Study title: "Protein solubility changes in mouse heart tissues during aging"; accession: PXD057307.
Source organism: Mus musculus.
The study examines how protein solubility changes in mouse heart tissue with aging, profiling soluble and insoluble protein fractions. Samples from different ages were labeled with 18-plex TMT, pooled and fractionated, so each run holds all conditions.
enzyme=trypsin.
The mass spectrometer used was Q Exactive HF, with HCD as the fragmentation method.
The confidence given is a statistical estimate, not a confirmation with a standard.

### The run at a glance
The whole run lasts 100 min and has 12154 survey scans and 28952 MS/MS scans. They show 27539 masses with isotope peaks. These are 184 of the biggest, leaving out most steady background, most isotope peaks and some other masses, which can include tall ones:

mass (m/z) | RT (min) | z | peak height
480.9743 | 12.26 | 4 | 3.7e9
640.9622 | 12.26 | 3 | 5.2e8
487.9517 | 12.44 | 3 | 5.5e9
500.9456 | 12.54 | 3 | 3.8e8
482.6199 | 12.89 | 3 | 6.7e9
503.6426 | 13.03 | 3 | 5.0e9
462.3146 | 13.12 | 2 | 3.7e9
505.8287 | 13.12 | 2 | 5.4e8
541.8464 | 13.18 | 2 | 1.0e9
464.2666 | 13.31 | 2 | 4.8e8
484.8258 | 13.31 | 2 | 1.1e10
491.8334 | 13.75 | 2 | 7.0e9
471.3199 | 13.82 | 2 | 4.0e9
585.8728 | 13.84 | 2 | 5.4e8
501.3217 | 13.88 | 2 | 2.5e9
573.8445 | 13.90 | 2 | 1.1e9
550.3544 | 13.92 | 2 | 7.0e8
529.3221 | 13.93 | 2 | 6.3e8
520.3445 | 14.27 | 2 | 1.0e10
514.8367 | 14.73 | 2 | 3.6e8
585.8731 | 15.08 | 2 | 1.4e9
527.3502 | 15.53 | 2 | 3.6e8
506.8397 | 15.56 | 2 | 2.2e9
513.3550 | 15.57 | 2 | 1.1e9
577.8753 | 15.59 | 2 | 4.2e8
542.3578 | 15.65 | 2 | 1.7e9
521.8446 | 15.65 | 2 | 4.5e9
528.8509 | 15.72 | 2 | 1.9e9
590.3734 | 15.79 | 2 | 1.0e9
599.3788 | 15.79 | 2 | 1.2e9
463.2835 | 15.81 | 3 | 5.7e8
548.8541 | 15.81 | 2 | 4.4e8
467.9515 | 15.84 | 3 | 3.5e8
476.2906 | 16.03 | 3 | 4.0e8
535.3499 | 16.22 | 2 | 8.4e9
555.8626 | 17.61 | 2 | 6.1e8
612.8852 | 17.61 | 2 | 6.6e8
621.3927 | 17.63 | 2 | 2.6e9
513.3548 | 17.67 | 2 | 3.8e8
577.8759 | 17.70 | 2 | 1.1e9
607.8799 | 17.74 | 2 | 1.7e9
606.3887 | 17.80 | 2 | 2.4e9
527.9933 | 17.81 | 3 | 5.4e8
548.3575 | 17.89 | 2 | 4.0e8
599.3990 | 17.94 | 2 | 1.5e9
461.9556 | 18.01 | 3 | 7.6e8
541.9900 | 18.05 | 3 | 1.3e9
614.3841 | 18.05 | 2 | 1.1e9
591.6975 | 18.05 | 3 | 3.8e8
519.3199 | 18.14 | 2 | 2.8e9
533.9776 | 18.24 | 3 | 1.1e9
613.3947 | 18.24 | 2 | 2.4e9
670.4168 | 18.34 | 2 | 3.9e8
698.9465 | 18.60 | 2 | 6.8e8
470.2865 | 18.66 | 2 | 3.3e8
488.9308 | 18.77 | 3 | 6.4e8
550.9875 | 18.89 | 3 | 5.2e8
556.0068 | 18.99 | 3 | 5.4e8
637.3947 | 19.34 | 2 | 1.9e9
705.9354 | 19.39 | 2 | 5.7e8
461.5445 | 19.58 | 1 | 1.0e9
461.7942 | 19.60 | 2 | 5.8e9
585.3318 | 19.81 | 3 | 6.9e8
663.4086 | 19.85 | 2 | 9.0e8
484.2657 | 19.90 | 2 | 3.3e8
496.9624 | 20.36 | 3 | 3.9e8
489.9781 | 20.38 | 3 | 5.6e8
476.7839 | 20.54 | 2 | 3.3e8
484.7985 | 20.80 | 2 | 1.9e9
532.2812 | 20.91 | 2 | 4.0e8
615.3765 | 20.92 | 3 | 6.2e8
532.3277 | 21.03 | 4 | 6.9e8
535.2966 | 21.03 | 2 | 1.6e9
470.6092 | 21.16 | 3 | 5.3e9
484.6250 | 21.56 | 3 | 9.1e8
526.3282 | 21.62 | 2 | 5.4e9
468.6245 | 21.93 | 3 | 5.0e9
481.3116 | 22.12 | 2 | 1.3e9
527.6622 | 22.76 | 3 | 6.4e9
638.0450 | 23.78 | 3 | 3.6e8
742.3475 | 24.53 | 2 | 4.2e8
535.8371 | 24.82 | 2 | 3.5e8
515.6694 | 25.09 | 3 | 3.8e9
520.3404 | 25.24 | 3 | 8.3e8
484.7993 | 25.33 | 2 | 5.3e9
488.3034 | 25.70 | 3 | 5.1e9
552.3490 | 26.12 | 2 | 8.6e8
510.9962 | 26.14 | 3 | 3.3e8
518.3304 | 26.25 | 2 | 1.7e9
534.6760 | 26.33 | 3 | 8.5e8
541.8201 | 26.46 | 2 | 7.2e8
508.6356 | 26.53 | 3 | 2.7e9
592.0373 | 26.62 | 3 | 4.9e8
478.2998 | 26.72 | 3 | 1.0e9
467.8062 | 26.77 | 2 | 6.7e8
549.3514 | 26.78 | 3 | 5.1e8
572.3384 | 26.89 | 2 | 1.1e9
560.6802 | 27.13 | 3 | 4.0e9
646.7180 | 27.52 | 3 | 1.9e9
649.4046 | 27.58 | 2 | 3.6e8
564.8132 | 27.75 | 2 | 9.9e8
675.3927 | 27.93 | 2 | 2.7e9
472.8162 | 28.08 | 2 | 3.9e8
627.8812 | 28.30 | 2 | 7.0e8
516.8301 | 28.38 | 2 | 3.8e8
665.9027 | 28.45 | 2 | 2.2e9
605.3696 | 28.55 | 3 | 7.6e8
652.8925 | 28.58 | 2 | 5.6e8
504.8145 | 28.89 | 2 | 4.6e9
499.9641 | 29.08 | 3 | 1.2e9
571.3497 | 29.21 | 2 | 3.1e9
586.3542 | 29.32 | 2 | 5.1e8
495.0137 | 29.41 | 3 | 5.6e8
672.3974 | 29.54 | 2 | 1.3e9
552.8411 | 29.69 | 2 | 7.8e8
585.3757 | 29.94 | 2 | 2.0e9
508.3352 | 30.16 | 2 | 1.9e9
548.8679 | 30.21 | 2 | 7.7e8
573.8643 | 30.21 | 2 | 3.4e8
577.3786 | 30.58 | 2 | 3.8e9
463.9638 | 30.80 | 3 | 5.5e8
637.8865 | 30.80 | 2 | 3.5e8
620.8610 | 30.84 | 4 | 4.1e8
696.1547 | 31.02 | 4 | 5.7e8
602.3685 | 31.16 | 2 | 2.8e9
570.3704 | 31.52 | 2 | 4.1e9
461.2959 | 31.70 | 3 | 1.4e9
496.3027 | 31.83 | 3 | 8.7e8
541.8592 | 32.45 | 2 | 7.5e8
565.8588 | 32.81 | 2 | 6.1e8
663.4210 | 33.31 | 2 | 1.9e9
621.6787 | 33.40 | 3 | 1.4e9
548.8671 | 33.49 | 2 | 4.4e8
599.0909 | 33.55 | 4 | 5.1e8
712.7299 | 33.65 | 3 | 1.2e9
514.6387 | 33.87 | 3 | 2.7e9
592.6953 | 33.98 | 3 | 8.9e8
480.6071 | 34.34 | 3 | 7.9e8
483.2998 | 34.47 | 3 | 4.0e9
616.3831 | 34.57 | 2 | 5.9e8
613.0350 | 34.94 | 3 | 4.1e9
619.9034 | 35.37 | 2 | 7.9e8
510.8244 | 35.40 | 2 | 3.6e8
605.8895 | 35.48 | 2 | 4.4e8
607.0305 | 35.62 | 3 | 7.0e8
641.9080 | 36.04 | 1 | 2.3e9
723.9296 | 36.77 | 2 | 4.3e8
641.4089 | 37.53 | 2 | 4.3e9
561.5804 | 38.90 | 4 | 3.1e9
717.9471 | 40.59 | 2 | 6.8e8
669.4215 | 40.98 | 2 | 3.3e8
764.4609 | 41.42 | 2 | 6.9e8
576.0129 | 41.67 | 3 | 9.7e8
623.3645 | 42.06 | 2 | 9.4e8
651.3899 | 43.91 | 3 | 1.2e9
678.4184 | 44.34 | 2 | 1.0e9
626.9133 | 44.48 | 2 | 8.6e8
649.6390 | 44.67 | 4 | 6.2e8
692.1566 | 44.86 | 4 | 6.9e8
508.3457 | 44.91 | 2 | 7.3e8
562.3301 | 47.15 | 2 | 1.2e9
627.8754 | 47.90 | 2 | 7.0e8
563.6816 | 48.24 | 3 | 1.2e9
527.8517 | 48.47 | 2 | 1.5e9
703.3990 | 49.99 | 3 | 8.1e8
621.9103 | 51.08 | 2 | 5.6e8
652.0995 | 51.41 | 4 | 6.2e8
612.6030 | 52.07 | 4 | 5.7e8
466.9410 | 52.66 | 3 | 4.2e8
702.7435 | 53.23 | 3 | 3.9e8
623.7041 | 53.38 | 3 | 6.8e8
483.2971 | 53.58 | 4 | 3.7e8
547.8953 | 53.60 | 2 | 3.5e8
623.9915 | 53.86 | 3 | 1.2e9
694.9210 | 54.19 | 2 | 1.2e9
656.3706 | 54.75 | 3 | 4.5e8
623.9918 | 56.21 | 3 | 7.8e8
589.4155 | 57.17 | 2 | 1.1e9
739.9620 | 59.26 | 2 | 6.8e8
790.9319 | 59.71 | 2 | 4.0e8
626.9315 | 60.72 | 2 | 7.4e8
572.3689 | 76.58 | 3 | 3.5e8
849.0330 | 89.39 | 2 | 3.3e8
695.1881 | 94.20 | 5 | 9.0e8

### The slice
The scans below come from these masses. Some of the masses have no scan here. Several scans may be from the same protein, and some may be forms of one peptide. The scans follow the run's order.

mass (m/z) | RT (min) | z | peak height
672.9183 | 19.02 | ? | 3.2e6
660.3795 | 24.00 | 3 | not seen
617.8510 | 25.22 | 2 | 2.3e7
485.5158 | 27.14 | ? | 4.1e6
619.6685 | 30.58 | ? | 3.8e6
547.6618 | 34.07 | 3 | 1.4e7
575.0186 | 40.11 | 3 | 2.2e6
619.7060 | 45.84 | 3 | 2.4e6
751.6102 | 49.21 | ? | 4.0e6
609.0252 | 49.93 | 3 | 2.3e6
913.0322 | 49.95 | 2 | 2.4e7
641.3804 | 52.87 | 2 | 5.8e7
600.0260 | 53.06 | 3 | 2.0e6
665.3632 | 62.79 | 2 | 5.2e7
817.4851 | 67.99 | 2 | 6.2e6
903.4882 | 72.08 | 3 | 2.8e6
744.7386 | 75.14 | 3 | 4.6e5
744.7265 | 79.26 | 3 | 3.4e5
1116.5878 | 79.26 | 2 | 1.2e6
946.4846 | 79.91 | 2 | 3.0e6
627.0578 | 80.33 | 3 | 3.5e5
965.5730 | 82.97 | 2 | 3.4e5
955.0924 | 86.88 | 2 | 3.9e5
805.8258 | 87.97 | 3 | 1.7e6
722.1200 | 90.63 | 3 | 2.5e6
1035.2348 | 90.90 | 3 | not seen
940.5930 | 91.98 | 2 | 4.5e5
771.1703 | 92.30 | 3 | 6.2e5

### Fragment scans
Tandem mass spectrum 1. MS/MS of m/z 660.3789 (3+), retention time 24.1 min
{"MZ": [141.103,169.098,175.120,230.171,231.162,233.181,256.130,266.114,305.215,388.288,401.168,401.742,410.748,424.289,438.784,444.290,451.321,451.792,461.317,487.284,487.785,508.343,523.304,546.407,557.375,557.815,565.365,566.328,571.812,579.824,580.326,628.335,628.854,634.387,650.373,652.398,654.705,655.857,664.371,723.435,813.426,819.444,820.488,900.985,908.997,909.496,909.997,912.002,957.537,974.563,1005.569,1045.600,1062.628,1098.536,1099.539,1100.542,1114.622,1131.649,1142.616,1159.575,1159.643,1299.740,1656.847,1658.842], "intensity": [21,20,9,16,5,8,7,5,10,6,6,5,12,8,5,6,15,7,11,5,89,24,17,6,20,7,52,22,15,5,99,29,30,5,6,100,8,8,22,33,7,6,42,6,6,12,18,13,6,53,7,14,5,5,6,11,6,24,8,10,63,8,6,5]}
What it could be:
1. [TMTpro]-RIPSTDANPASGGK[TMTpro] (confidence 0.99)
Peak labels: 141.103 -> int PA-28; 169.098 -> int PA; 231.162 -> b1^2; 256.130 -> int PAS; 305.215 -> tag ion; 401.168 -> int PSTD; 401.742 -> y6-18^2; 410.748 -> y6^2; 451.321 -> y1; 461.317 -> b1; 487.785 -> b6^2; 508.343 -> y2; 523.304 -> b7^2; 546.407 -> a2; 557.375 -> b2-17; 565.365 -> y3; 571.812 -> b8-17^2; 580.326 -> b8^2; 628.854 -> b9^2; 634.387 -> y4-18; 652.398 -> y4; 654.705 -> precursor-17^3; 655.857 -> b10-17^2; 664.371 -> b10^2; 723.435 -> y5; 820.488 -> y6; 957.537 -> b6-17; 974.563 -> b6; 1005.569 -> y8; 1045.600 -> b7; 1131.649 -> a8; 1142.616 -> b8-17; 1159.643 -> b8

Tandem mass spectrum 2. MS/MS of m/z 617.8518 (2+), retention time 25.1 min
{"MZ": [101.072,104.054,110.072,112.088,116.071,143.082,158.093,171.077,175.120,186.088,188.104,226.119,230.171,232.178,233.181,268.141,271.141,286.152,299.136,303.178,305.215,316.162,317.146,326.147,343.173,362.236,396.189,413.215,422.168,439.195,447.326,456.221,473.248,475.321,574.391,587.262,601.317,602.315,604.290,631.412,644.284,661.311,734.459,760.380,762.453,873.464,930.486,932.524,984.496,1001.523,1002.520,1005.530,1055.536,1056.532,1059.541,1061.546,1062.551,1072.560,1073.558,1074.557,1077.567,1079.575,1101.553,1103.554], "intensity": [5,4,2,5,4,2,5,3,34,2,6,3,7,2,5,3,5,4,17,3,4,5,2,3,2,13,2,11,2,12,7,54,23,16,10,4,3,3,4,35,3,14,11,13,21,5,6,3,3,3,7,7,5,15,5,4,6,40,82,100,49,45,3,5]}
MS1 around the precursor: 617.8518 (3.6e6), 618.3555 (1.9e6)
What it could be:
1. [TMTpro]-GIVGMP[Oxidation]GQR (confidence 0.99)
Peak labels: 101.072 -> imm Q; 104.054 -> imm M; 112.088 -> imm R-17; 158.093 -> y1-17; 175.120 -> y1; 286.152 -> y2-17; 299.136 -> int P[Oxidation]GQ; 303.178 -> y2; 305.215 -> tag ion; 343.173 -> y3-17; 362.236 -> b1; 447.326 -> a2; 456.221 -> y4-17; 473.248 -> y4; 475.321 -> b2; 574.391 -> b3; 587.262 -> y5-17; 604.290 -> y5; 631.412 -> b4; 644.284 -> y6-17; 661.311 -> y6; 734.459 -> a5; 760.380 -> y7; 762.453 -> b5; 873.464 -> y8; 932.524 -> b7

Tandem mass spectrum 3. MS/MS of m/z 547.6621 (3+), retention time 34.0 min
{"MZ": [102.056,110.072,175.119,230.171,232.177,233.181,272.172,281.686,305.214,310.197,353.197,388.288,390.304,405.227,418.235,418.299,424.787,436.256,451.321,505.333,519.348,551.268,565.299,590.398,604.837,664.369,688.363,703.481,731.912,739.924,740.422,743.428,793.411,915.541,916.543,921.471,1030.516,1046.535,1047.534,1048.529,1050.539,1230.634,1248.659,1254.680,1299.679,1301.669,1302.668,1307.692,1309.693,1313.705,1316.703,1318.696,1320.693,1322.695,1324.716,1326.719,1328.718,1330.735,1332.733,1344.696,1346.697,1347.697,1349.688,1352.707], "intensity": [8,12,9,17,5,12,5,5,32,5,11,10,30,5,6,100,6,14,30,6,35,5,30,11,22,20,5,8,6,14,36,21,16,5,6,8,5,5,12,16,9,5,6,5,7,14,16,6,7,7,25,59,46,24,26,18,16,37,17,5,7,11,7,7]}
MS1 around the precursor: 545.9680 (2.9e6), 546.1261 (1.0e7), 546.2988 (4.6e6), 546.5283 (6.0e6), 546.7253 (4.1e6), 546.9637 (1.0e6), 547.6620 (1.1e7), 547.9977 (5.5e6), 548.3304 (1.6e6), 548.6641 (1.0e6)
What it could be:
1. [TMTpro]-MEVEQLRK[TMTpro] (confidence 0.90)
Peak labels: 102.056 -> imm E; 305.214 -> tag ion; 424.787 -> y4^2; 436.256 -> b1; 451.321 -> y1; 565.299 -> b2; 590.398 -> y2-17; 664.369 -> b3; 703.481 -> y3-17; 793.411 -> b4; 921.471 -> b5

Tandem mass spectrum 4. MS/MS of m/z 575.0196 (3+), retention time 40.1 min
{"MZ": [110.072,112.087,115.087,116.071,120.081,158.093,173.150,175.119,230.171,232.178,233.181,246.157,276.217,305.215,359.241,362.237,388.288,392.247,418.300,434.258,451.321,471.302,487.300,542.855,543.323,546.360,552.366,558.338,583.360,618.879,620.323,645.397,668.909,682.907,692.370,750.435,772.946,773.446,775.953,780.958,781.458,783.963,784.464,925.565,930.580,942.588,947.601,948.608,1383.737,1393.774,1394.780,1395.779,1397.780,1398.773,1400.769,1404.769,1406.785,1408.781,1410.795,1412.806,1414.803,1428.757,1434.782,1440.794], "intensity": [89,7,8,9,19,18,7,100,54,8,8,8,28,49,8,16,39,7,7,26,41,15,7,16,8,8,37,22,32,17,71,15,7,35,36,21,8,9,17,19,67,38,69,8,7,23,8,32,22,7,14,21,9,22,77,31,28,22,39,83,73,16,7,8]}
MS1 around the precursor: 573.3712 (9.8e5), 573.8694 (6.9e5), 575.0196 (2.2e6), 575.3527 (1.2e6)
What it could be:
1. [TMTpro]-EADLK[TMTpro]AQLAR (confidence 0.99)
Peak labels: 112.087 -> imm R-17; 158.093 -> y1-17; 175.119 -> y1; 246.157 -> y2; 305.215 -> tag ion; 359.241 -> y3; 434.258 -> b1; 487.300 -> y4; 552.366 -> y7^2; 558.338 -> y5; 583.360 -> b5^2; 618.879 -> b6^2; 620.323 -> b3; 645.397 -> y9^2; 682.907 -> b7^2

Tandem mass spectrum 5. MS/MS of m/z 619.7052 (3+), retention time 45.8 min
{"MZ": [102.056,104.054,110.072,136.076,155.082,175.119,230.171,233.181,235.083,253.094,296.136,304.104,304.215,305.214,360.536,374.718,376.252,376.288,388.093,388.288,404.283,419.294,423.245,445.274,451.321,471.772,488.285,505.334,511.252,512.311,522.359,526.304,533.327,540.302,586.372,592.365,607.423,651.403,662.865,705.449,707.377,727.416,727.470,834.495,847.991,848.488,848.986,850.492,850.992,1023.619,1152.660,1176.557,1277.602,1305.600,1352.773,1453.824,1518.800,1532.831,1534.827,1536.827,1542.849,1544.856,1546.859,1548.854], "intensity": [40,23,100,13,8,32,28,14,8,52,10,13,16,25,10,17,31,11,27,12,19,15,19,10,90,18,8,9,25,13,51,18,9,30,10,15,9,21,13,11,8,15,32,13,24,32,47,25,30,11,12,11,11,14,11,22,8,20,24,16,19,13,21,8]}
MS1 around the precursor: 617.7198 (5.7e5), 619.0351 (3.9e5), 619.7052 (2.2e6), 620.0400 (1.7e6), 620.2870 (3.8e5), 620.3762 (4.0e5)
What it could be:
1. [TMTpro]-VTSLESTVEK[TMTpro]R (confidence 0.99)
Peak labels: 102.056 -> imm E; 175.119 -> y1; 304.215 -> y2^2; 305.214 -> tag ion; 376.288 -> a1; 404.283 -> b1; 505.334 -> b2; 512.311 -> y6^2; 592.365 -> b3; 607.423 -> y2; 705.449 -> b4; 727.416 -> y10^2; 834.495 -> b5; 1023.619 -> y6; 1152.660 -> y7; 1352.773 -> y9; 1453.824 -> y10

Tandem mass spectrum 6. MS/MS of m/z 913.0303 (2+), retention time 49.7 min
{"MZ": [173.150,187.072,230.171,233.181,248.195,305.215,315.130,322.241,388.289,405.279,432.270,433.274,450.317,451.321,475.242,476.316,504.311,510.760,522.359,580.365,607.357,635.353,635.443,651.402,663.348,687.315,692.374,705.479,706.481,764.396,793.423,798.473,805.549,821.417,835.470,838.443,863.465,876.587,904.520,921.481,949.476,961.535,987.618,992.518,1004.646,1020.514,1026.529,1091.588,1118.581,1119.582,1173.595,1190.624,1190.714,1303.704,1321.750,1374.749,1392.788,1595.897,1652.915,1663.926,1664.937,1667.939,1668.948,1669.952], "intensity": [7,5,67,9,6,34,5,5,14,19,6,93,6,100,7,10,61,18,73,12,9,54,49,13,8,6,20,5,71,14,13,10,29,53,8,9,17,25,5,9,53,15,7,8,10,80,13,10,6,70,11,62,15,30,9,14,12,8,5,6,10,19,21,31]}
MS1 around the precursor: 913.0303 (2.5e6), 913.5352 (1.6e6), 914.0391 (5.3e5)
What it could be:
1. [TMTpro]-QAMGEQAVALAK[TMTpro] (confidence 0.99)
Peak labels: 187.072 -> int GE; 305.215 -> tag ion; 315.130 -> int GEQ; 405.279 -> a1; 433.274 -> b1; 451.321 -> y1; 476.316 -> a2; 504.311 -> b2; 522.359 -> y2; 607.357 -> a3; 635.353 -> b3; 635.443 -> y3; 692.374 -> b4; 706.481 -> y4; 793.423 -> a5; 805.549 -> y5; 821.417 -> b5; 876.587 -> y6; 904.520 -> precursor-17^2; 921.481 -> a6; 949.476 -> b6; 987.618 -> y7-17; 992.518 -> a7; 1004.646 -> y7; 1020.514 -> b7; 1091.588 -> a8; 1119.582 -> b8; 1173.595 -> b9-17; 1190.624 -> b9; 1190.714 -> y9; 1303.704 -> b10; 1321.750 -> y10; 1374.749 -> b11; 1392.788 -> y11

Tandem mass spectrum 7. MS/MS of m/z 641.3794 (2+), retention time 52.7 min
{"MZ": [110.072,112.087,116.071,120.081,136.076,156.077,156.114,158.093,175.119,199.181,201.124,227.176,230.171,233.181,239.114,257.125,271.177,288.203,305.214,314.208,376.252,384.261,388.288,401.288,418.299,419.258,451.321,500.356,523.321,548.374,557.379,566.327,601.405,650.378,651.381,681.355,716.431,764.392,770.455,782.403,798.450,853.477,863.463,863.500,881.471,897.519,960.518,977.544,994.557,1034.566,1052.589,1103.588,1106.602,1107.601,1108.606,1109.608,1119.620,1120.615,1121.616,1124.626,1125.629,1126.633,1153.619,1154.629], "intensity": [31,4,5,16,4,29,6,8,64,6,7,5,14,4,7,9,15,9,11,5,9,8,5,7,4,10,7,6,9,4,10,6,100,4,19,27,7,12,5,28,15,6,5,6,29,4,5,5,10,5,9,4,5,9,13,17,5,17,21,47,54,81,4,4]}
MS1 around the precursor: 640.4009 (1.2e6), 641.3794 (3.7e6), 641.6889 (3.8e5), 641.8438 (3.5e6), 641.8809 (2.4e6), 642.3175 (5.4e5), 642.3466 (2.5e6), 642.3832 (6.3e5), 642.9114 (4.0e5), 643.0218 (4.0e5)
What it could be:
1. [TMTpro]-NFDTVIIR (confidence 0.99)
Peak labels: 112.087 -> imm R-17; 120.081 -> imm F; 158.093 -> y1-17; 175.119 -> y1; 199.181 -> int II-28; 201.124 -> int TV; 227.176 -> int II; 271.177 -> y2-17; 288.203 -> y2; 305.214 -> tag ion; 314.208 -> int TVI; 384.261 -> y3-17; 401.288 -> y3; 419.258 -> b1; 500.356 -> y4; 566.327 -> b2; 601.405 -> y5; 681.355 -> b3; 716.431 -> y6; 764.392 -> b4-18; 782.403 -> b4; 853.477 -> a5; 863.463 -> b5-18; 863.500 -> y7; 881.471 -> b5; 994.557 -> b6

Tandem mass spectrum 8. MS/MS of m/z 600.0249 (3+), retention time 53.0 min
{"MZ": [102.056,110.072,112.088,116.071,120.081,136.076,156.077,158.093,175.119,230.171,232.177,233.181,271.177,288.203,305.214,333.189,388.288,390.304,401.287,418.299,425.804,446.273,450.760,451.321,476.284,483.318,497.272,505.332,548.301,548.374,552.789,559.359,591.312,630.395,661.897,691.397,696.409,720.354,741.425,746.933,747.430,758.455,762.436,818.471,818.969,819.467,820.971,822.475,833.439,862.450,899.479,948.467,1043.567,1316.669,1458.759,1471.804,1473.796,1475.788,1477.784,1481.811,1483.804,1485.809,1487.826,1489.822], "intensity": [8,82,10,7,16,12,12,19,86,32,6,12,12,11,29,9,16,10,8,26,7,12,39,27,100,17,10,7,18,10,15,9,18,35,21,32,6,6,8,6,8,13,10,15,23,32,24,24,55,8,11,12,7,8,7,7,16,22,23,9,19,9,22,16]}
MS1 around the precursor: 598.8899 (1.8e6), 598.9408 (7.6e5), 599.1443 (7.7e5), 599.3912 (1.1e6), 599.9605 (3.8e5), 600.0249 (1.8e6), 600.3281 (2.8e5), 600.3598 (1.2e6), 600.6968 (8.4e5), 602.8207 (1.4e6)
What it could be:
1. [TMTpro]-LK[TMTpro]DLEDSTLR (confidence 0.99)
Peak labels: 102.056 -> imm E; 112.088 -> imm R-17; 158.093 -> y1-17; 175.119 -> y1; 271.177 -> y2-17; 288.203 -> y2; 305.214 -> tag ion; 390.304 -> a1; 418.299 -> b1; 425.804 -> b2^2; 476.284 -> y4; 483.318 -> b3^2; 591.312 -> y5; 661.897 -> b6^2; 696.409 -> b7-18^2; 720.354 -> y6; 746.933 -> b8-18^2; 747.430 -> b8-17^2; 833.439 -> y7; 948.467 -> y8

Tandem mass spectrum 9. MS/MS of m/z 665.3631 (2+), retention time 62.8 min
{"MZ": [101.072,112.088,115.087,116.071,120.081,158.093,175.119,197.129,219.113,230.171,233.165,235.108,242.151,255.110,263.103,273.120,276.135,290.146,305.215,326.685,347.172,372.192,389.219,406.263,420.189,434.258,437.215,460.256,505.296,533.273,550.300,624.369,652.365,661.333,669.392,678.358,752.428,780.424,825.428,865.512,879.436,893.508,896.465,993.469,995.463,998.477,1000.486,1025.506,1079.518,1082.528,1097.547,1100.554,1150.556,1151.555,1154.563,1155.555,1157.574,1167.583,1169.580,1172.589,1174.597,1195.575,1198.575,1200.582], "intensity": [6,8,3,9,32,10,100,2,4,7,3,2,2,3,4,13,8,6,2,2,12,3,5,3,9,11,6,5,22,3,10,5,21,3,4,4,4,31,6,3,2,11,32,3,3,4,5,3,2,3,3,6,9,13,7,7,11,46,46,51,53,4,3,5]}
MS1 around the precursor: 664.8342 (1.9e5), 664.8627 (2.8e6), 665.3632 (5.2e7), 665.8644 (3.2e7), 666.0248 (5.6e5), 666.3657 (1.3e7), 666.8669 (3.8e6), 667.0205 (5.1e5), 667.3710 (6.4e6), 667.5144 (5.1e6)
What it could be:
1. [TMTpro]-EAFQLFDR (confidence 0.99)
Peak labels: 101.072 -> imm Q; 112.088 -> imm R-17; 120.081 -> imm F; 158.093 -> y1-17; 175.119 -> y1; 219.113 -> int AF; 235.108 -> int FD-28; 242.151 -> int QL; 263.103 -> int FD; 273.120 -> y2-17; 276.135 -> int FQ; 290.146 -> y2; 305.215 -> tag ion; 347.172 -> int AFQ; 389.219 -> int FQL; 406.263 -> a1; 420.189 -> y3-17; 434.258 -> b1; 437.215 -> y3; 460.256 -> int AFQL; 505.296 -> b2; 533.273 -> y4-17; 550.300 -> y4; 624.369 -> a3; 652.365 -> b3; 661.333 -> y5-17; 678.358 -> y5; 752.428 -> a4; 780.424 -> b4; 825.428 -> y6; 865.512 -> a5; 879.436 -> y7-17; 893.508 -> b5; 896.465 -> y7

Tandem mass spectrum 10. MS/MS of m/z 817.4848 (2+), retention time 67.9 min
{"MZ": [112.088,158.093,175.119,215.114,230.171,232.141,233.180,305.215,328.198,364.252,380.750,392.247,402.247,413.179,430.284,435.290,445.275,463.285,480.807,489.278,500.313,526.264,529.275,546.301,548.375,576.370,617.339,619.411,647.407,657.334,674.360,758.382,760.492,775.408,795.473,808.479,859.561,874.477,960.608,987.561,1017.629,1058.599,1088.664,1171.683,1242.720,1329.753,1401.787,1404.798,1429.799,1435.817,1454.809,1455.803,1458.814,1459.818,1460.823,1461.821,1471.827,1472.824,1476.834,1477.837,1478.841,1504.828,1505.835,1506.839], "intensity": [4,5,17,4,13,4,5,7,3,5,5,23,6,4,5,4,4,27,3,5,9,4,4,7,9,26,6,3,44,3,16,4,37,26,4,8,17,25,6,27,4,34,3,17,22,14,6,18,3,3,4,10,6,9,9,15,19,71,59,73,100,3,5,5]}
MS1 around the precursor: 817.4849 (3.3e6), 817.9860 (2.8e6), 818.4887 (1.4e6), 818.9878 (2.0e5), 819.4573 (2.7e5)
What it could be:
1. [TMTpro]-SALALVTGAGSGIGR (confidence 0.99)
Peak labels: 112.088 -> imm R-17; 158.093 -> y1-17; 175.119 -> y1; 215.114 -> y2-17; 232.141 -> y2; 305.215 -> tag ion; 328.198 -> y3-17; 364.252 -> a1; 392.247 -> b1; 402.247 -> y4; 435.290 -> a2; 445.275 -> b2-18; 463.285 -> b2; 489.278 -> y5; 529.275 -> y6-17; 546.301 -> y6; 548.375 -> a3; 576.370 -> b3; 617.339 -> y7; 619.411 -> a4; 647.407 -> b4; 657.334 -> y8-17; 674.360 -> y8; 758.382 -> y9-17; 760.492 -> b5; 775.408 -> y9; 808.479 -> precursor-18^2; 859.561 -> b6; 874.477 -> y10; 960.608 -> b7; 987.561 -> y11; 1017.629 -> b8; 1058.599 -> y12; 1088.664 -> b9; 1171.683 -> y13; 1242.720 -> y14

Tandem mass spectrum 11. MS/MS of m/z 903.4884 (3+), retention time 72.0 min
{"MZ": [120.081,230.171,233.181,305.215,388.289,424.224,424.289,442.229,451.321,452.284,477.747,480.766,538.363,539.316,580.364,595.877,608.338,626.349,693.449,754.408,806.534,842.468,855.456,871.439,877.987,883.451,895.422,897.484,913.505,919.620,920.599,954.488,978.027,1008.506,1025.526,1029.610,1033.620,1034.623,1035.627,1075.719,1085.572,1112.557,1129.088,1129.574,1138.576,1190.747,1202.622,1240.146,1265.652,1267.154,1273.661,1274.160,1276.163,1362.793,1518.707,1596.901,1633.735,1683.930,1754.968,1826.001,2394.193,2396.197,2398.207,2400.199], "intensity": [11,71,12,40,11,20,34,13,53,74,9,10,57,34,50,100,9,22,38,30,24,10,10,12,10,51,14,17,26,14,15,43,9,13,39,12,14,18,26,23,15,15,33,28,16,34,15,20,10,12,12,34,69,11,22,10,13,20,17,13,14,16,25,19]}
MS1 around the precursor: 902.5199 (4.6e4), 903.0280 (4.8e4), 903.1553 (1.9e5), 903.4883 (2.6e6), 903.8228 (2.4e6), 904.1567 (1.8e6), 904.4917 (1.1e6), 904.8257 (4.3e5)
What it could be:
1. [TMTpro]-FSSQEAASSFGDDRLLIEK[TMTpro] (confidence 0.99)
Peak labels: 120.081 -> imm F; 305.215 -> tag ion; 424.289 -> a1; 451.321 -> y1; 452.284 -> b1; 538.363 -> y6^2; 539.316 -> b2; 580.364 -> y2; 595.877 -> y7^2; 608.338 -> b3-18; 626.349 -> b3; 693.449 -> y3; 754.408 -> b4; 806.534 -> y4; 842.468 -> y12^2; 855.456 -> a5; 877.987 -> y13^2; 883.451 -> b5; 895.422 -> b14^2; 897.484 -> precursor-18^3; 913.505 -> y14^2; 919.620 -> y5; 954.488 -> b6; 978.027 -> y15^2; 1008.506 -> b16^2; 1025.526 -> b7; 1075.719 -> y6; 1085.572 -> y17^2; 1112.557 -> b8; 1129.088 -> y18^2; 1129.574 -> b18^2; 1190.747 -> y7; 1362.793 -> y9; 1518.707 -> b12; 1596.901 -> y11; 1633.735 -> b13; 1683.930 -> y12; 1754.968 -> y13; 1826.001 -> y14

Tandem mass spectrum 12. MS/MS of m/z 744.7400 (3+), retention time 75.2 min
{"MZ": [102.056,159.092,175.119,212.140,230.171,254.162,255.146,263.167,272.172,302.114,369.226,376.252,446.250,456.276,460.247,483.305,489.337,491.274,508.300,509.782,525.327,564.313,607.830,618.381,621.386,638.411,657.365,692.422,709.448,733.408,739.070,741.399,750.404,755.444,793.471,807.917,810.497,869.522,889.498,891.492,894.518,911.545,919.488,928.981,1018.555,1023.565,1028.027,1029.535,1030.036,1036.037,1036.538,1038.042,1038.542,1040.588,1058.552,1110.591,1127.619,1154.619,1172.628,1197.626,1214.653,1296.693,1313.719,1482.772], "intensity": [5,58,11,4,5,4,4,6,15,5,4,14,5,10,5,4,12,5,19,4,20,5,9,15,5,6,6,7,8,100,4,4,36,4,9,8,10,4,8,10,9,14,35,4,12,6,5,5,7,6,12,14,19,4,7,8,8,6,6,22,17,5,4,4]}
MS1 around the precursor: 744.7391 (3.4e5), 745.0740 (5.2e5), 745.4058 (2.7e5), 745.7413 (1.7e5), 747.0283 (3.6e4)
What it could be:
1. [TMTpro]-ALEDWVSSETTALPRPR (confidence 0.99)
Peak labels: 102.056 -> imm E; 159.092 -> imm W; 175.119 -> y1; 254.162 -> y2-18; 255.146 -> y2-17; 263.167 -> y4^2; 272.172 -> y2; 302.114 -> int DW; 376.252 -> b1; 456.276 -> y8^2; 489.337 -> b2; 508.300 -> y4-17; 525.327 -> y4; 564.313 -> y10^2; 607.830 -> y11^2; 618.381 -> b3; 621.386 -> y5-17; 638.411 -> y5; 657.365 -> y12^2; 692.422 -> y6-17; 709.448 -> y6; 733.408 -> b4; 741.399 -> y13-18^2; 750.404 -> y13^2; 793.471 -> y7-17; 807.917 -> y14^2; 810.497 -> y7; 891.492 -> a5; 894.518 -> y8-17; 911.545 -> y8; 919.488 -> b5; 928.981 -> y16^2; 1018.555 -> b6; 1023.565 -> y9-17; 1040.588 -> y9; 1110.591 -> y10-17; 1127.619 -> y10; 1197.626 -> y11-17; 1214.653 -> y11; 1296.693 -> y12-17; 1313.719 -> y12; 1482.772 -> y13-17

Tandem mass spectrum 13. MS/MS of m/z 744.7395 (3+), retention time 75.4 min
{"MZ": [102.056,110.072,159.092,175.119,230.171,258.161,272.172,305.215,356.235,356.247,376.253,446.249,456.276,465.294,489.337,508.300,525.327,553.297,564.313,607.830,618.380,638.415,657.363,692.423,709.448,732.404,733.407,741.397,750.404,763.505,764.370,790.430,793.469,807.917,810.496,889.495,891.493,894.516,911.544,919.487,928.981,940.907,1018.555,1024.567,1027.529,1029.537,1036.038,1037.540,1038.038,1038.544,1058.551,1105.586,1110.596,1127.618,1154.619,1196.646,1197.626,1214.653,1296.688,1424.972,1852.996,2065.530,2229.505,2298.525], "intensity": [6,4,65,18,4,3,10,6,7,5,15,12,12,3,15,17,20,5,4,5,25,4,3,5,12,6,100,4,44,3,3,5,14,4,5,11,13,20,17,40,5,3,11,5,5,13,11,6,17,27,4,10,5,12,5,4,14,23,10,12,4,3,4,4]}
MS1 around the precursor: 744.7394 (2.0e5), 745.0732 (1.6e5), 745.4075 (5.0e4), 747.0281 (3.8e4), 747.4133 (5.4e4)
Same precursor as scan 12 and at about the same time. Recurring here: that scan's y10, y10^2, y11, y11^2, y12^2, y13^2, y14^2 and y16^2.
What it could be:
1. [TMTpro]-ALEDWVSSETTALPRPR (confidence 0.99)
Peak labels: 102.056 -> imm E; 159.092 -> imm W; 175.119 -> y1; 272.172 -> y2; 305.215 -> tag ion; 376.253 -> b1; 456.276 -> y8^2; 489.337 -> b2; 508.300 -> y4-17; 525.327 -> y4; 564.313 -> y10^2; 607.830 -> y11^2; 618.380 -> b3; 638.415 -> y5; 657.363 -> y12^2; 692.423 -> y6-17; 709.448 -> y6; 733.407 -> b4; 741.397 -> y13-18^2; 750.404 -> y13^2; 793.469 -> y7-17; 807.917 -> y14^2; 810.496 -> y7; 891.493 -> a5; 894.516 -> y8-17; 911.544 -> y8; 919.487 -> b5; 928.981 -> y16^2; 1018.555 -> b6; 1105.586 -> b7; 1110.596 -> y10-17; 1127.618 -> y10; 1196.646 -> y11-18; 1197.626 -> y11-17; 1214.653 -> y11; 1296.688 -> y12-17

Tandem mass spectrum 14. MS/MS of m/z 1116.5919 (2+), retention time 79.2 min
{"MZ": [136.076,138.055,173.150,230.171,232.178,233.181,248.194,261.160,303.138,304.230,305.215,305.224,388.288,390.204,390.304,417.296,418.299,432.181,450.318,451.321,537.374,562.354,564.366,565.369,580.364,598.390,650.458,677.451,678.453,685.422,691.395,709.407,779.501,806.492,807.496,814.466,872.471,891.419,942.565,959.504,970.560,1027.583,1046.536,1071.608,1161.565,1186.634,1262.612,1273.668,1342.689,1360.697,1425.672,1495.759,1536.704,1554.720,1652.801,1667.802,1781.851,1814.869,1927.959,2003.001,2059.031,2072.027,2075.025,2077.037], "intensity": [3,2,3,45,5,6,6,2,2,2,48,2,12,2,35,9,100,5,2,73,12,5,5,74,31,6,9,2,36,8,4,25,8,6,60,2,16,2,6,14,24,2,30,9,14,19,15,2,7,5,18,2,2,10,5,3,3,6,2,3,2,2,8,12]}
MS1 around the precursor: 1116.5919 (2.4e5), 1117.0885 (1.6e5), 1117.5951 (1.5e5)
What it could be:
1. [TMTpro]-LFLEYTDSSYEEK[TMTpro] (confidence 0.99)
Peak labels: 136.076 -> imm Y; 261.160 -> int FL; 305.215 -> tag ion; 390.204 -> int FLE; 390.304 -> a1; 418.299 -> b1; 451.321 -> y1; 537.374 -> a2; 562.354 -> y2-18; 565.369 -> b2; 580.364 -> y2; 650.458 -> a3; 678.453 -> b3; 691.395 -> y3-18; 709.407 -> y3; 779.501 -> a4; 807.496 -> b4; 872.471 -> y4; 942.565 -> a5; 959.504 -> y5; 970.560 -> b5; 1046.536 -> y6; 1071.608 -> b6; 1161.565 -> y7; 1186.634 -> b7; 1262.612 -> y8; 1273.668 -> b8; 1342.689 -> b9-18; 1360.697 -> b9; 1425.672 -> y9; 1536.704 -> y10-18; 1554.720 -> y10; 1652.801 -> b11; 1667.802 -> y11; 1781.851 -> b12; 1814.869 -> y12

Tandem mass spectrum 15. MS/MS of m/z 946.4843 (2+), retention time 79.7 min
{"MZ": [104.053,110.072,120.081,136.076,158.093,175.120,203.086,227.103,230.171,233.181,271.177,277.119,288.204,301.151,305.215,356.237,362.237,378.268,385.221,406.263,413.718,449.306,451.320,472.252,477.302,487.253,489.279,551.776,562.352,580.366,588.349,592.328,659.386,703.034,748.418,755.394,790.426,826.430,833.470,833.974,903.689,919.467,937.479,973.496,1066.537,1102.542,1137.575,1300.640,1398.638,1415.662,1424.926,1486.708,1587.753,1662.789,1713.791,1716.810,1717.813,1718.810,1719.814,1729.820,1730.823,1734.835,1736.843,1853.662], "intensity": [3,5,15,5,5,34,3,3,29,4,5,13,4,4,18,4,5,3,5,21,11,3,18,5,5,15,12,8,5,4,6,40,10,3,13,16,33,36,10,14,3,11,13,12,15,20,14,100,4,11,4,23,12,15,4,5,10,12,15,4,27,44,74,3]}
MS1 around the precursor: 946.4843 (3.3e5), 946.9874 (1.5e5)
What it could be:
1. [TMTpro]-TADYAFEMAVSNIR (confidence 0.99)
Peak labels: 104.053 -> imm M; 120.081 -> imm F; 136.076 -> imm Y; 158.093 -> y1-17; 175.120 -> y1; 203.086 -> int MA; 271.177 -> y2-17; 277.119 -> int FE; 288.204 -> y2; 301.151 -> int VSN; 305.215 -> tag ion; 378.268 -> a1; 385.221 -> y3-17; 406.263 -> b1; 449.306 -> a2; 472.252 -> y4-17; 477.302 -> b2; 489.279 -> y4; 588.349 -> y5; 592.328 -> b3; 659.386 -> y6; 755.394 -> b4; 790.426 -> y7; 826.430 -> b5; 919.467 -> y8; 937.479 -> precursor-18^2; 973.496 -> b6; 1066.537 -> y9; 1102.542 -> b7; 1137.575 -> y10; 1300.640 -> y11; 1398.638 -> y12-17; 1415.662 -> y12; 1486.708 -> y13

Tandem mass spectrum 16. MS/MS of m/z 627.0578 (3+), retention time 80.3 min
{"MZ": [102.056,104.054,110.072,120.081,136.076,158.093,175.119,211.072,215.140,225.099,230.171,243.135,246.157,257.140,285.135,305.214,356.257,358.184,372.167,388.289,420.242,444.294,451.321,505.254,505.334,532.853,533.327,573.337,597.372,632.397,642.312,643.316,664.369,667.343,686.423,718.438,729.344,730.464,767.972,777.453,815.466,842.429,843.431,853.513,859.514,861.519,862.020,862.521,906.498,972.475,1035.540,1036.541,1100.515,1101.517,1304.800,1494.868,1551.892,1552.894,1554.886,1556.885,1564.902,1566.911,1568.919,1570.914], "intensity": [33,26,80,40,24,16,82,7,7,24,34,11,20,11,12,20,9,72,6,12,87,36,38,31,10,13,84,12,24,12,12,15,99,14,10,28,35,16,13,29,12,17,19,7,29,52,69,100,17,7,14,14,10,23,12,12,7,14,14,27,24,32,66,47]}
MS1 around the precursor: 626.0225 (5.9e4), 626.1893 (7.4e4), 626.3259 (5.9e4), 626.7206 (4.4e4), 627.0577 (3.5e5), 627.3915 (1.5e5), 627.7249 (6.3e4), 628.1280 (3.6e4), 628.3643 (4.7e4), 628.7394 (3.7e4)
What it could be:
1. [TMTpro]-DIVK[TMTpro]ELEVAVR (confidence 0.99)
Peak labels: 102.056 -> imm E; 158.093 -> y1-17; 175.119 -> y1; 305.214 -> tag ion; 420.242 -> b1; 444.294 -> y4; 505.334 -> a2; 532.853 -> b4^2; 533.327 -> b2; 573.337 -> y5; 597.372 -> b5^2; 632.397 -> b3; 686.423 -> y6; 718.438 -> b7^2; 730.464 -> y10^2; 767.972 -> b8^2; 815.466 -> y7

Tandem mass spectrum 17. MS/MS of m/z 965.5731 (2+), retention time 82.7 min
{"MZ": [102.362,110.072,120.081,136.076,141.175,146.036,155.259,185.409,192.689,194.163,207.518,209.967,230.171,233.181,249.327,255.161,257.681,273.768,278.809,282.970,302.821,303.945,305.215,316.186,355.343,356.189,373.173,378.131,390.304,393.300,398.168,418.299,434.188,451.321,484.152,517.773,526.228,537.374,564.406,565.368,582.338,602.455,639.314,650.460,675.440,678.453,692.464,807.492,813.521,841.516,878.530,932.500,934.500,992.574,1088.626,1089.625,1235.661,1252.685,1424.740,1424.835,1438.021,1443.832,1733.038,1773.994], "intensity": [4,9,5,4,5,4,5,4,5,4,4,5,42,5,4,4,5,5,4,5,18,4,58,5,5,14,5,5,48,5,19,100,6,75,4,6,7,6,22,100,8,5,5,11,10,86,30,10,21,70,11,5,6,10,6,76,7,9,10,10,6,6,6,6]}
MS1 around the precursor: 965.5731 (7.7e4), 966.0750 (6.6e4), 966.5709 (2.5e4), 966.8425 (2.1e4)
What it could be:
1. [TMTpro]-IFLYPNADQLK[TMTpro] (confidence 0.99)
Peak labels: 120.081 -> imm F; 136.076 -> imm Y; 305.215 -> tag ion; 390.304 -> a1; 398.168 -> int PNAD; 418.299 -> b1; 451.321 -> y1; 526.228 -> int PNADQ; 537.374 -> a2; 564.406 -> y2; 565.368 -> b2; 639.314 -> int PNADQL; 650.460 -> a3; 675.440 -> y3-17; 678.453 -> b3; 692.464 -> y3; 807.492 -> y4; 813.521 -> a4; 841.516 -> b4; 878.530 -> y5; 992.574 -> y6; 1089.625 -> y7; 1235.661 -> y8-17; 1252.685 -> y8

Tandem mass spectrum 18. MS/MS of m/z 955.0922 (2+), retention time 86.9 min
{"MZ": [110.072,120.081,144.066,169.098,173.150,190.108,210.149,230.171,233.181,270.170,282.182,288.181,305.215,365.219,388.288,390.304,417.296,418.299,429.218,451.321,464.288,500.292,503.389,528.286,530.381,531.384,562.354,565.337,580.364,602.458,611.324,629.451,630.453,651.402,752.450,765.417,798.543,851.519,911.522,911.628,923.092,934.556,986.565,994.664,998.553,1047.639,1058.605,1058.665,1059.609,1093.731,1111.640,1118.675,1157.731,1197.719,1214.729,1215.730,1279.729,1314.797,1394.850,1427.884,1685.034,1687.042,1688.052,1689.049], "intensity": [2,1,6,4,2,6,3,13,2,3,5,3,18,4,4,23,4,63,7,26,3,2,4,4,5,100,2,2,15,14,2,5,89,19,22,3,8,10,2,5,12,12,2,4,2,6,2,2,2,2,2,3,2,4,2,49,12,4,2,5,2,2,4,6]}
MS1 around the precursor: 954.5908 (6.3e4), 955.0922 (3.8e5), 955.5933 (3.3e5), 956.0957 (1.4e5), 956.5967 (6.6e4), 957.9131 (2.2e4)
What it could be:
1. [TMTpro]-ILVPALM[Oxidation]VTAEK[TMTpro] (confidence 0.99)
Peak labels: 169.098 -> int PA; 282.182 -> int PAL; 305.215 -> tag ion; 390.304 -> a1; 418.299 -> b1; 429.218 -> int PALM[Oxidation]; 451.321 -> y1; 503.389 -> a2; 528.286 -> int PALM[Oxidation]V; 531.384 -> b2; 562.354 -> y2-18; 580.364 -> y2; 602.458 -> a3; 630.453 -> b3; 651.402 -> y3; 752.450 -> y4; 798.543 -> b5; 851.519 -> y5; 911.628 -> b6; 923.092 -> precursor-64^2; 934.556 -> y6-64; 994.664 -> b7-64; 998.553 -> y6; 1047.639 -> y7-64; 1058.665 -> b7; 1093.731 -> b8-64; 1111.640 -> y7; 1118.675 -> y8-64; 1157.731 -> b8; 1215.730 -> y9-64; 1279.729 -> y9; 1314.797 -> y10-64; 1427.884 -> y11-64

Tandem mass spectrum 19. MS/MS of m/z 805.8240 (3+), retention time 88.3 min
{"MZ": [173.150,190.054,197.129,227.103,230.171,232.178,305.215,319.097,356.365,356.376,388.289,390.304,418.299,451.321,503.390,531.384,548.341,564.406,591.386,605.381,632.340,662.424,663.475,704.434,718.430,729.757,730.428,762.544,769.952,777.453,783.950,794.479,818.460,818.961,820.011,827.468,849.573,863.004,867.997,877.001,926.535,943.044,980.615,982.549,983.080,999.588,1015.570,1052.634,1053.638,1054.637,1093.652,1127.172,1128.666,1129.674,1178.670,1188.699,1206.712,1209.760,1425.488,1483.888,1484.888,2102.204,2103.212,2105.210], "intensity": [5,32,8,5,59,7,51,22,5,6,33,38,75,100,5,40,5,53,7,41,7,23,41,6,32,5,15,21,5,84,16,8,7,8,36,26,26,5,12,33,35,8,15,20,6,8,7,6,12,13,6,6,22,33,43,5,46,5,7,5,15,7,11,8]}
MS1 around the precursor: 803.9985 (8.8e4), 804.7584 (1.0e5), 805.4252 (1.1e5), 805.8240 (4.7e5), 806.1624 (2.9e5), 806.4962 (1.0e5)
What it could be:
1. [TMTpro]-ILMDK[TMTpro]PEMSVVLK[TMTpro] (confidence 0.99)
Peak labels: 227.103 -> int PE; 305.215 -> tag ion; 390.304 -> a1; 418.299 -> b1; 451.321 -> y1; 503.390 -> a2; 531.384 -> b2; 548.341 -> int DK[TMTpro]; 564.406 -> y2; 605.381 -> b5^2; 662.424 -> b3; 663.475 -> y3; 718.430 -> b7^2; 762.544 -> y4; 777.453 -> b4; 783.950 -> b8^2; 818.460 -> b9-18^2; 818.961 -> b9-18^2+i; 820.011 -> y9^2; 827.468 -> b9^2; 849.573 -> y5; 867.997 -> b10-18^2; 877.001 -> b10^2; 926.535 -> b11^2; 943.044 -> y11^2; 980.615 -> y6; 983.080 -> b12^2; 999.588 -> y12^2; 1188.699 -> y8-18; 1206.712 -> y8; 1209.760 -> b5

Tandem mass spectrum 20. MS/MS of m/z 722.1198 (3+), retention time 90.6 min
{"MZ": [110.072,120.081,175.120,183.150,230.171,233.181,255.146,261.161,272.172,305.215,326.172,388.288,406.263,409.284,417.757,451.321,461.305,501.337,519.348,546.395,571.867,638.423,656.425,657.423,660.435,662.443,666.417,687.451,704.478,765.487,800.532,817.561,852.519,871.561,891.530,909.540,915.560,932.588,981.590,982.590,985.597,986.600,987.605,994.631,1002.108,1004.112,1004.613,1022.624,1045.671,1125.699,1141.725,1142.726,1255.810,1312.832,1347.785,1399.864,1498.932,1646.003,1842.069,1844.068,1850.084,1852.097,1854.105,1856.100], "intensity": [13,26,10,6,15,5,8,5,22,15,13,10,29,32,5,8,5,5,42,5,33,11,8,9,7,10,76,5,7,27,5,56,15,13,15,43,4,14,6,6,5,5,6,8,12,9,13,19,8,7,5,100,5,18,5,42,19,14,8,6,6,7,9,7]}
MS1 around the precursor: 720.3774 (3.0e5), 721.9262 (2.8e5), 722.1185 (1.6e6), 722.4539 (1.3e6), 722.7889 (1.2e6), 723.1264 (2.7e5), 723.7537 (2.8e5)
What it could be:
1. [TMTpro]-TLFVSGLPLDIK[TMTpro]PR (confidence 0.99)
Peak labels: 120.081 -> imm F; 175.120 -> y1; 255.146 -> y2-17; 261.161 -> int LF; 272.172 -> y2; 305.215 -> tag ion; 326.172 -> int PLD; 406.263 -> b1; 409.284 -> y4^2; 501.337 -> b2-18; 519.348 -> b2; 546.395 -> int IK[TMTpro]; 571.867 -> y7^2; 638.423 -> a3; 666.417 -> b3; 687.451 -> y3-17; 704.478 -> y3; 765.487 -> b4; 800.532 -> y4-17; 817.561 -> y4; 852.519 -> b5; 871.561 -> int PLDIK[TMTpro]; 891.530 -> b6-18; 909.540 -> b6; 915.560 -> y5-17; 932.588 -> y5; 994.631 -> a7; 1004.613 -> b7-18; 1022.624 -> b7; 1045.671 -> y6; 1125.699 -> y7-17; 1142.726 -> y7; 1255.810 -> y8; 1312.832 -> y9; 1347.785 -> b10; 1399.864 -> y10; 1498.932 -> y11; 1646.003 -> y12

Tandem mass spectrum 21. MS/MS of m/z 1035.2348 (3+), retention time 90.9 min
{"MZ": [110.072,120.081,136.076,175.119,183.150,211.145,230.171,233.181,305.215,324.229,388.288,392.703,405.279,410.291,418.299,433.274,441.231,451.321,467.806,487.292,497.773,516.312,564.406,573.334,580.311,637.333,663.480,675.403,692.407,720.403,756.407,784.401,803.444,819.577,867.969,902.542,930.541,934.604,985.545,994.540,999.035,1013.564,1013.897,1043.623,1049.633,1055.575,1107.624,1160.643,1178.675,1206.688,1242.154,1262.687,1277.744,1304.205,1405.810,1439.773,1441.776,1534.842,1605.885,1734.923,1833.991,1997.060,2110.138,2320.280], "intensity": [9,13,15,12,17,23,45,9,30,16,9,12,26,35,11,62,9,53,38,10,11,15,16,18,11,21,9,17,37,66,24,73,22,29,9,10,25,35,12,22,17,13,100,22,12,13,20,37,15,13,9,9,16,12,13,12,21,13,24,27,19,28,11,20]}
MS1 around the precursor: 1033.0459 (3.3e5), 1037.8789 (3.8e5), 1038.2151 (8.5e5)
What it could be:
1. [TMTpro]-QM[Oxidation]GFPLIYVEAEQVEDDRVLK[TMTpro] (confidence 0.99)
Peak labels: 120.081 -> imm F; 136.076 -> imm Y; 183.150 -> int PL-28; 211.145 -> int PL; 305.215 -> tag ion; 324.229 -> int PLI; 405.279 -> a1; 410.291 -> y4^2; 433.274 -> b1; 451.321 -> y1; 467.806 -> y5^2; 487.292 -> int PLIY; 516.312 -> y6-18^2; 564.406 -> y2; 573.334 -> b3-64; 580.311 -> b2; 637.333 -> b3; 663.480 -> y3; 720.403 -> b4-64; 756.407 -> a4; 784.401 -> b4; 803.444 -> y11^2; 819.577 -> y4; 867.969 -> y12^2; 930.541 -> b6-64; 934.604 -> y5; 994.540 -> b6; 999.035 -> y14^2; 1013.897 -> precursor-64^3; 1043.623 -> b7-64; 1049.633 -> y6; 1055.575 -> y15^2; 1107.624 -> b7; 1160.643 -> y17^2; 1178.675 -> y7; 1206.688 -> b8-64; 1262.687 -> y19^2; 1277.744 -> y8; 1405.810 -> y9; 1534.842 -> y10; 1605.885 -> y11; 1734.923 -> y12; 1833.991 -> y13; 1997.060 -> y14; 2110.138 -> y15; 2320.280 -> y17

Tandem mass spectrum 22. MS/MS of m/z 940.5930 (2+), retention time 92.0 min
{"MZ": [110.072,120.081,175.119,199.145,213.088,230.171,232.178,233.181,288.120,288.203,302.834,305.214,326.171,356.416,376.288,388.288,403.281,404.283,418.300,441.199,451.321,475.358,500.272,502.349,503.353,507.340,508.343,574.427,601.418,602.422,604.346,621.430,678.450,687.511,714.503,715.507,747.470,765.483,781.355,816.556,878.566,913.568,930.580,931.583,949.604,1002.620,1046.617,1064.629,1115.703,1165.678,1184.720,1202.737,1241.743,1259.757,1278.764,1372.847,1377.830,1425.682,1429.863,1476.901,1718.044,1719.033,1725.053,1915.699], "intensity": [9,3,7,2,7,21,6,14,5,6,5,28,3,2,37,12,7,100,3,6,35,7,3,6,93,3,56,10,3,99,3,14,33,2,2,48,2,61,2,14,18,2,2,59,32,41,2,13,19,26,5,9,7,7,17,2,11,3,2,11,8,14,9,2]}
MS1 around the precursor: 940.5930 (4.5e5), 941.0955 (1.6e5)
What it could be:
1. [TMTpro]-VVVITDAISGLGK[TMTpro] (confidence 0.99)
Peak labels: 199.145 -> int VV; 288.120 -> int TDA; 305.214 -> tag ion; 376.288 -> a1; 404.283 -> b1; 451.321 -> y1; 475.358 -> a2; 503.353 -> b2; 508.343 -> y2; 574.427 -> a3; 602.422 -> b3; 621.430 -> y3; 678.450 -> y4; 687.511 -> a4; 715.507 -> b4; 747.470 -> y5-18; 765.483 -> y5; 816.556 -> b5; 878.566 -> y6; 913.568 -> b6-18; 931.583 -> b6; 949.604 -> y7; 1002.620 -> b7; 1046.617 -> y8-18; 1064.629 -> y8; 1115.703 -> b8; 1165.678 -> y9; 1184.720 -> b9-18; 1202.737 -> b9; 1241.743 -> b10-18; 1259.757 -> b10; 1278.764 -> y10; 1372.847 -> b11; 1377.830 -> y11; 1429.863 -> b12; 1476.901 -> y12

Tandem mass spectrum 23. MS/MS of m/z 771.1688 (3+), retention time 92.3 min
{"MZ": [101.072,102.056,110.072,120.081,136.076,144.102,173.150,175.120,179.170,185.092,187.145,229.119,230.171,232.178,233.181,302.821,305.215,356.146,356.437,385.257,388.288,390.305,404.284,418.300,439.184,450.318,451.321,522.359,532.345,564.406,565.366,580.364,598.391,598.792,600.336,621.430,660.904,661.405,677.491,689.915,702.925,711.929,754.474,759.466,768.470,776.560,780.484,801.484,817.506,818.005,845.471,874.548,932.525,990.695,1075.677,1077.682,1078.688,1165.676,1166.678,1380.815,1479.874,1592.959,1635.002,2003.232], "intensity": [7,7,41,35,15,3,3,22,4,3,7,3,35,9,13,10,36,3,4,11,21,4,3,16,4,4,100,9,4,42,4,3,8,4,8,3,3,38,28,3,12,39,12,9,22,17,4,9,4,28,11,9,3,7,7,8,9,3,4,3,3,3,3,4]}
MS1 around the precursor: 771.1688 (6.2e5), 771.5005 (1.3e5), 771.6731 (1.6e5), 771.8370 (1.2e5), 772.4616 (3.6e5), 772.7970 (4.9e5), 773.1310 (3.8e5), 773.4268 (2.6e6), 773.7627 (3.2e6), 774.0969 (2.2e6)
What it could be:
1. [TMTpro]-LNK[TMTpro]LEDTIVLIK[TMTpro] (confidence 0.99)
Peak labels: 102.056 -> imm E; 305.215 -> tag ion; 390.305 -> a1; 418.300 -> b1; 451.321 -> y1; 532.345 -> b2; 564.406 -> y2; 661.405 -> b6^2; 677.491 -> y3; 702.925 -> b7-18^2; 711.929 -> b7^2; 759.466 -> b8-18^2; 768.470 -> b8^2; 776.560 -> y4; 818.005 -> b9^2; 874.548 -> b10^2; 990.695 -> y6; 1635.002 -> b9

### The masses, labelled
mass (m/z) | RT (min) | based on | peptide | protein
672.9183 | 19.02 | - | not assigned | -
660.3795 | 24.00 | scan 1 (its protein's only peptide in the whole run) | [TMTpro]-RIPSTDANPASGGK[TMTpro] | Rab22a (rests on one peptide)
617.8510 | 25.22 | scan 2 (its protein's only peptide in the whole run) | [TMTpro]-GIVGMP[Oxidation]GQR | Col5a2 (rests on one peptide)
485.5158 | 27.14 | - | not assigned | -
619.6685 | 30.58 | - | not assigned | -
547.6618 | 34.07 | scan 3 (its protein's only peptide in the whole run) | [TMTpro]-MEVEQLRK[TMTpro] | Gng11 (rests on one peptide)
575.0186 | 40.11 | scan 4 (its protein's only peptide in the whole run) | [TMTpro]-EADLK[TMTpro]AQLAR | Gripap1 (rests on one peptide)
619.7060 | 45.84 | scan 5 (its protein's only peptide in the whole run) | [TMTpro]-VTSLESTVEK[TMTpro]R | Clec10a (rests on one peptide)
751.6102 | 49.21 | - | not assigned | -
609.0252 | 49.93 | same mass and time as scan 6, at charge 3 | [TMTpro]-QAMGEQAVALAK[TMTpro] | Pcca
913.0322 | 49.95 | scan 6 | [TMTpro]-QAMGEQAVALAK[TMTpro] | Pcca
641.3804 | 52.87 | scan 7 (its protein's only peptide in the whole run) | [TMTpro]-NFDTVIIR | Afg1l (rests on one peptide)
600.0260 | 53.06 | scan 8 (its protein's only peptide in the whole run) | [TMTpro]-LK[TMTpro]DLEDSTLR | Ikbip (rests on one peptide)
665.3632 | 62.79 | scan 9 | [TMTpro]-EAFQLFDR | Myl6
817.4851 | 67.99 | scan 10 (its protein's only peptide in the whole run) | [TMTpro]-SALALVTGAGSGIGR | Hsd17b8 (rests on one peptide)
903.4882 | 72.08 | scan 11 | [TMTpro]-FSSQEAASSFGDDRLLIEK[TMTpro] | Pcca
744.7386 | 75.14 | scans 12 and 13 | [TMTpro]-ALEDWVSSETTALPRPR | Dcaf8
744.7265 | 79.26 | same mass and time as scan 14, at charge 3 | [TMTpro]-LFLEYTDSSYEEK[TMTpro] | Gstm7
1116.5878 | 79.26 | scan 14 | [TMTpro]-LFLEYTDSSYEEK[TMTpro] | Gstm7
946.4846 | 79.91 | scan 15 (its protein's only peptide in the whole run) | [TMTpro]-TADYAFEMAVSNIR | Adhfe1 (rests on one peptide)
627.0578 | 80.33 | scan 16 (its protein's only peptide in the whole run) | [TMTpro]-DIVK[TMTpro]ELEVAVR | Fuca2 (rests on one peptide)
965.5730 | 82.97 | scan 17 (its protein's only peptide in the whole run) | [TMTpro]-IFLYPNADQLK[TMTpro] | Mipep (rests on one peptide)
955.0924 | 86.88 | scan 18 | [TMTpro]-ILVPALM[Oxidation]VTAEK[TMTpro] | Ephx2
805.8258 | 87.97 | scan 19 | [TMTpro]-ILMDK[TMTpro]PEMSVVLK[TMTpro] | Npepps
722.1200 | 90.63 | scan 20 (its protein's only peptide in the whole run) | [TMTpro]-TLFVSGLPLDIK[TMTpro]PR | Rbpms (rests on one peptide)
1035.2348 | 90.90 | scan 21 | [TMTpro]-QM[Oxidation]GFPLIYVEAEQVEDDRVLK[TMTpro] | Npepps
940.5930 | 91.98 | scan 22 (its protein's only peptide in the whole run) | [TMTpro]-VVVITDAISGLGK[TMTpro] | Dhrs7c (rests on one peptide)
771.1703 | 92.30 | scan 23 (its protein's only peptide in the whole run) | [TMTpro]-LNK[TMTpro]LEDTIVLIK[TMTpro] | Prmt3 (rests on one peptide)

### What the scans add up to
- Scans 6 and 11: 2 peptides of Propionyl-CoA carboxylase alpha chain, mitochondrial (Pcca, Q91ZA3). These scans cover residues 240-258 and 310-321 of its 724 residues.
- Scans 19 and 21: 2 peptides of Puromycin-sensitive aminopeptidase (Npepps, Q11011). These scans cover residues 501-521 and 560-572 of its 920 residues.